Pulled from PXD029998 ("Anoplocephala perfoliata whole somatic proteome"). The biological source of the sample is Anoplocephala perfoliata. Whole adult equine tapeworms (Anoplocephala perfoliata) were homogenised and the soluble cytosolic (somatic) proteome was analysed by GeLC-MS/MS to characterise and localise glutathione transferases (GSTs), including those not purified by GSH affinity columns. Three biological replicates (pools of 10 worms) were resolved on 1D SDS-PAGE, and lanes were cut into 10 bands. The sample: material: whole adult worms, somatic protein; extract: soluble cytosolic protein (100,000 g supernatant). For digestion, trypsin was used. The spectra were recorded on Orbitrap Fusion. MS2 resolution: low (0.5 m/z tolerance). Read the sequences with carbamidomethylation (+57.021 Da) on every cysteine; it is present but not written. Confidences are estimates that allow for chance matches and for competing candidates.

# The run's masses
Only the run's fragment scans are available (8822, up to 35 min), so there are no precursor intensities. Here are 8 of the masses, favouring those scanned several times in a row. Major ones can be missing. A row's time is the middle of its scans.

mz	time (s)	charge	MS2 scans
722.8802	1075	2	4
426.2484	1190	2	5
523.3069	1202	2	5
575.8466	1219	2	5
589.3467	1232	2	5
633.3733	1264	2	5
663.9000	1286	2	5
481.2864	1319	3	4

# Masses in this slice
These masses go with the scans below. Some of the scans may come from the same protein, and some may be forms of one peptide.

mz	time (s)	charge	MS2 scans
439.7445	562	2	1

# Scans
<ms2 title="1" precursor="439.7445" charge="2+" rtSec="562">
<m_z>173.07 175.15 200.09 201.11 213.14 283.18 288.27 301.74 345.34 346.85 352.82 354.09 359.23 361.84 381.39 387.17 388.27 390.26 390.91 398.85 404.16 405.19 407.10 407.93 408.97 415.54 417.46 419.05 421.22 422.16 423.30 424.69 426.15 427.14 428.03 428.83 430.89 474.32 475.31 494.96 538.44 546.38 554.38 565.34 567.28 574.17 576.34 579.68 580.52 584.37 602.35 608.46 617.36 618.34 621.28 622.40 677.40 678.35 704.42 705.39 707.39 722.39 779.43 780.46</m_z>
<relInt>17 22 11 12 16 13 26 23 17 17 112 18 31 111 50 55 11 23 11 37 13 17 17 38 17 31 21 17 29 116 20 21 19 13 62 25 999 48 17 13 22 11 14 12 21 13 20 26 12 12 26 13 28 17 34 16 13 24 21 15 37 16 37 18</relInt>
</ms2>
Marked peaks: y1 (175.15), y3 (390.26), b5 (617.36), b6 (704.42), b6^2+ (352.82), precursor-H2O^2+ (430.89)
Possible identities:
#1 LM(ox)DIKSR [0.80]

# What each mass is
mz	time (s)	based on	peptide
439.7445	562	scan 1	LM(ox)DIKSR (uncertain)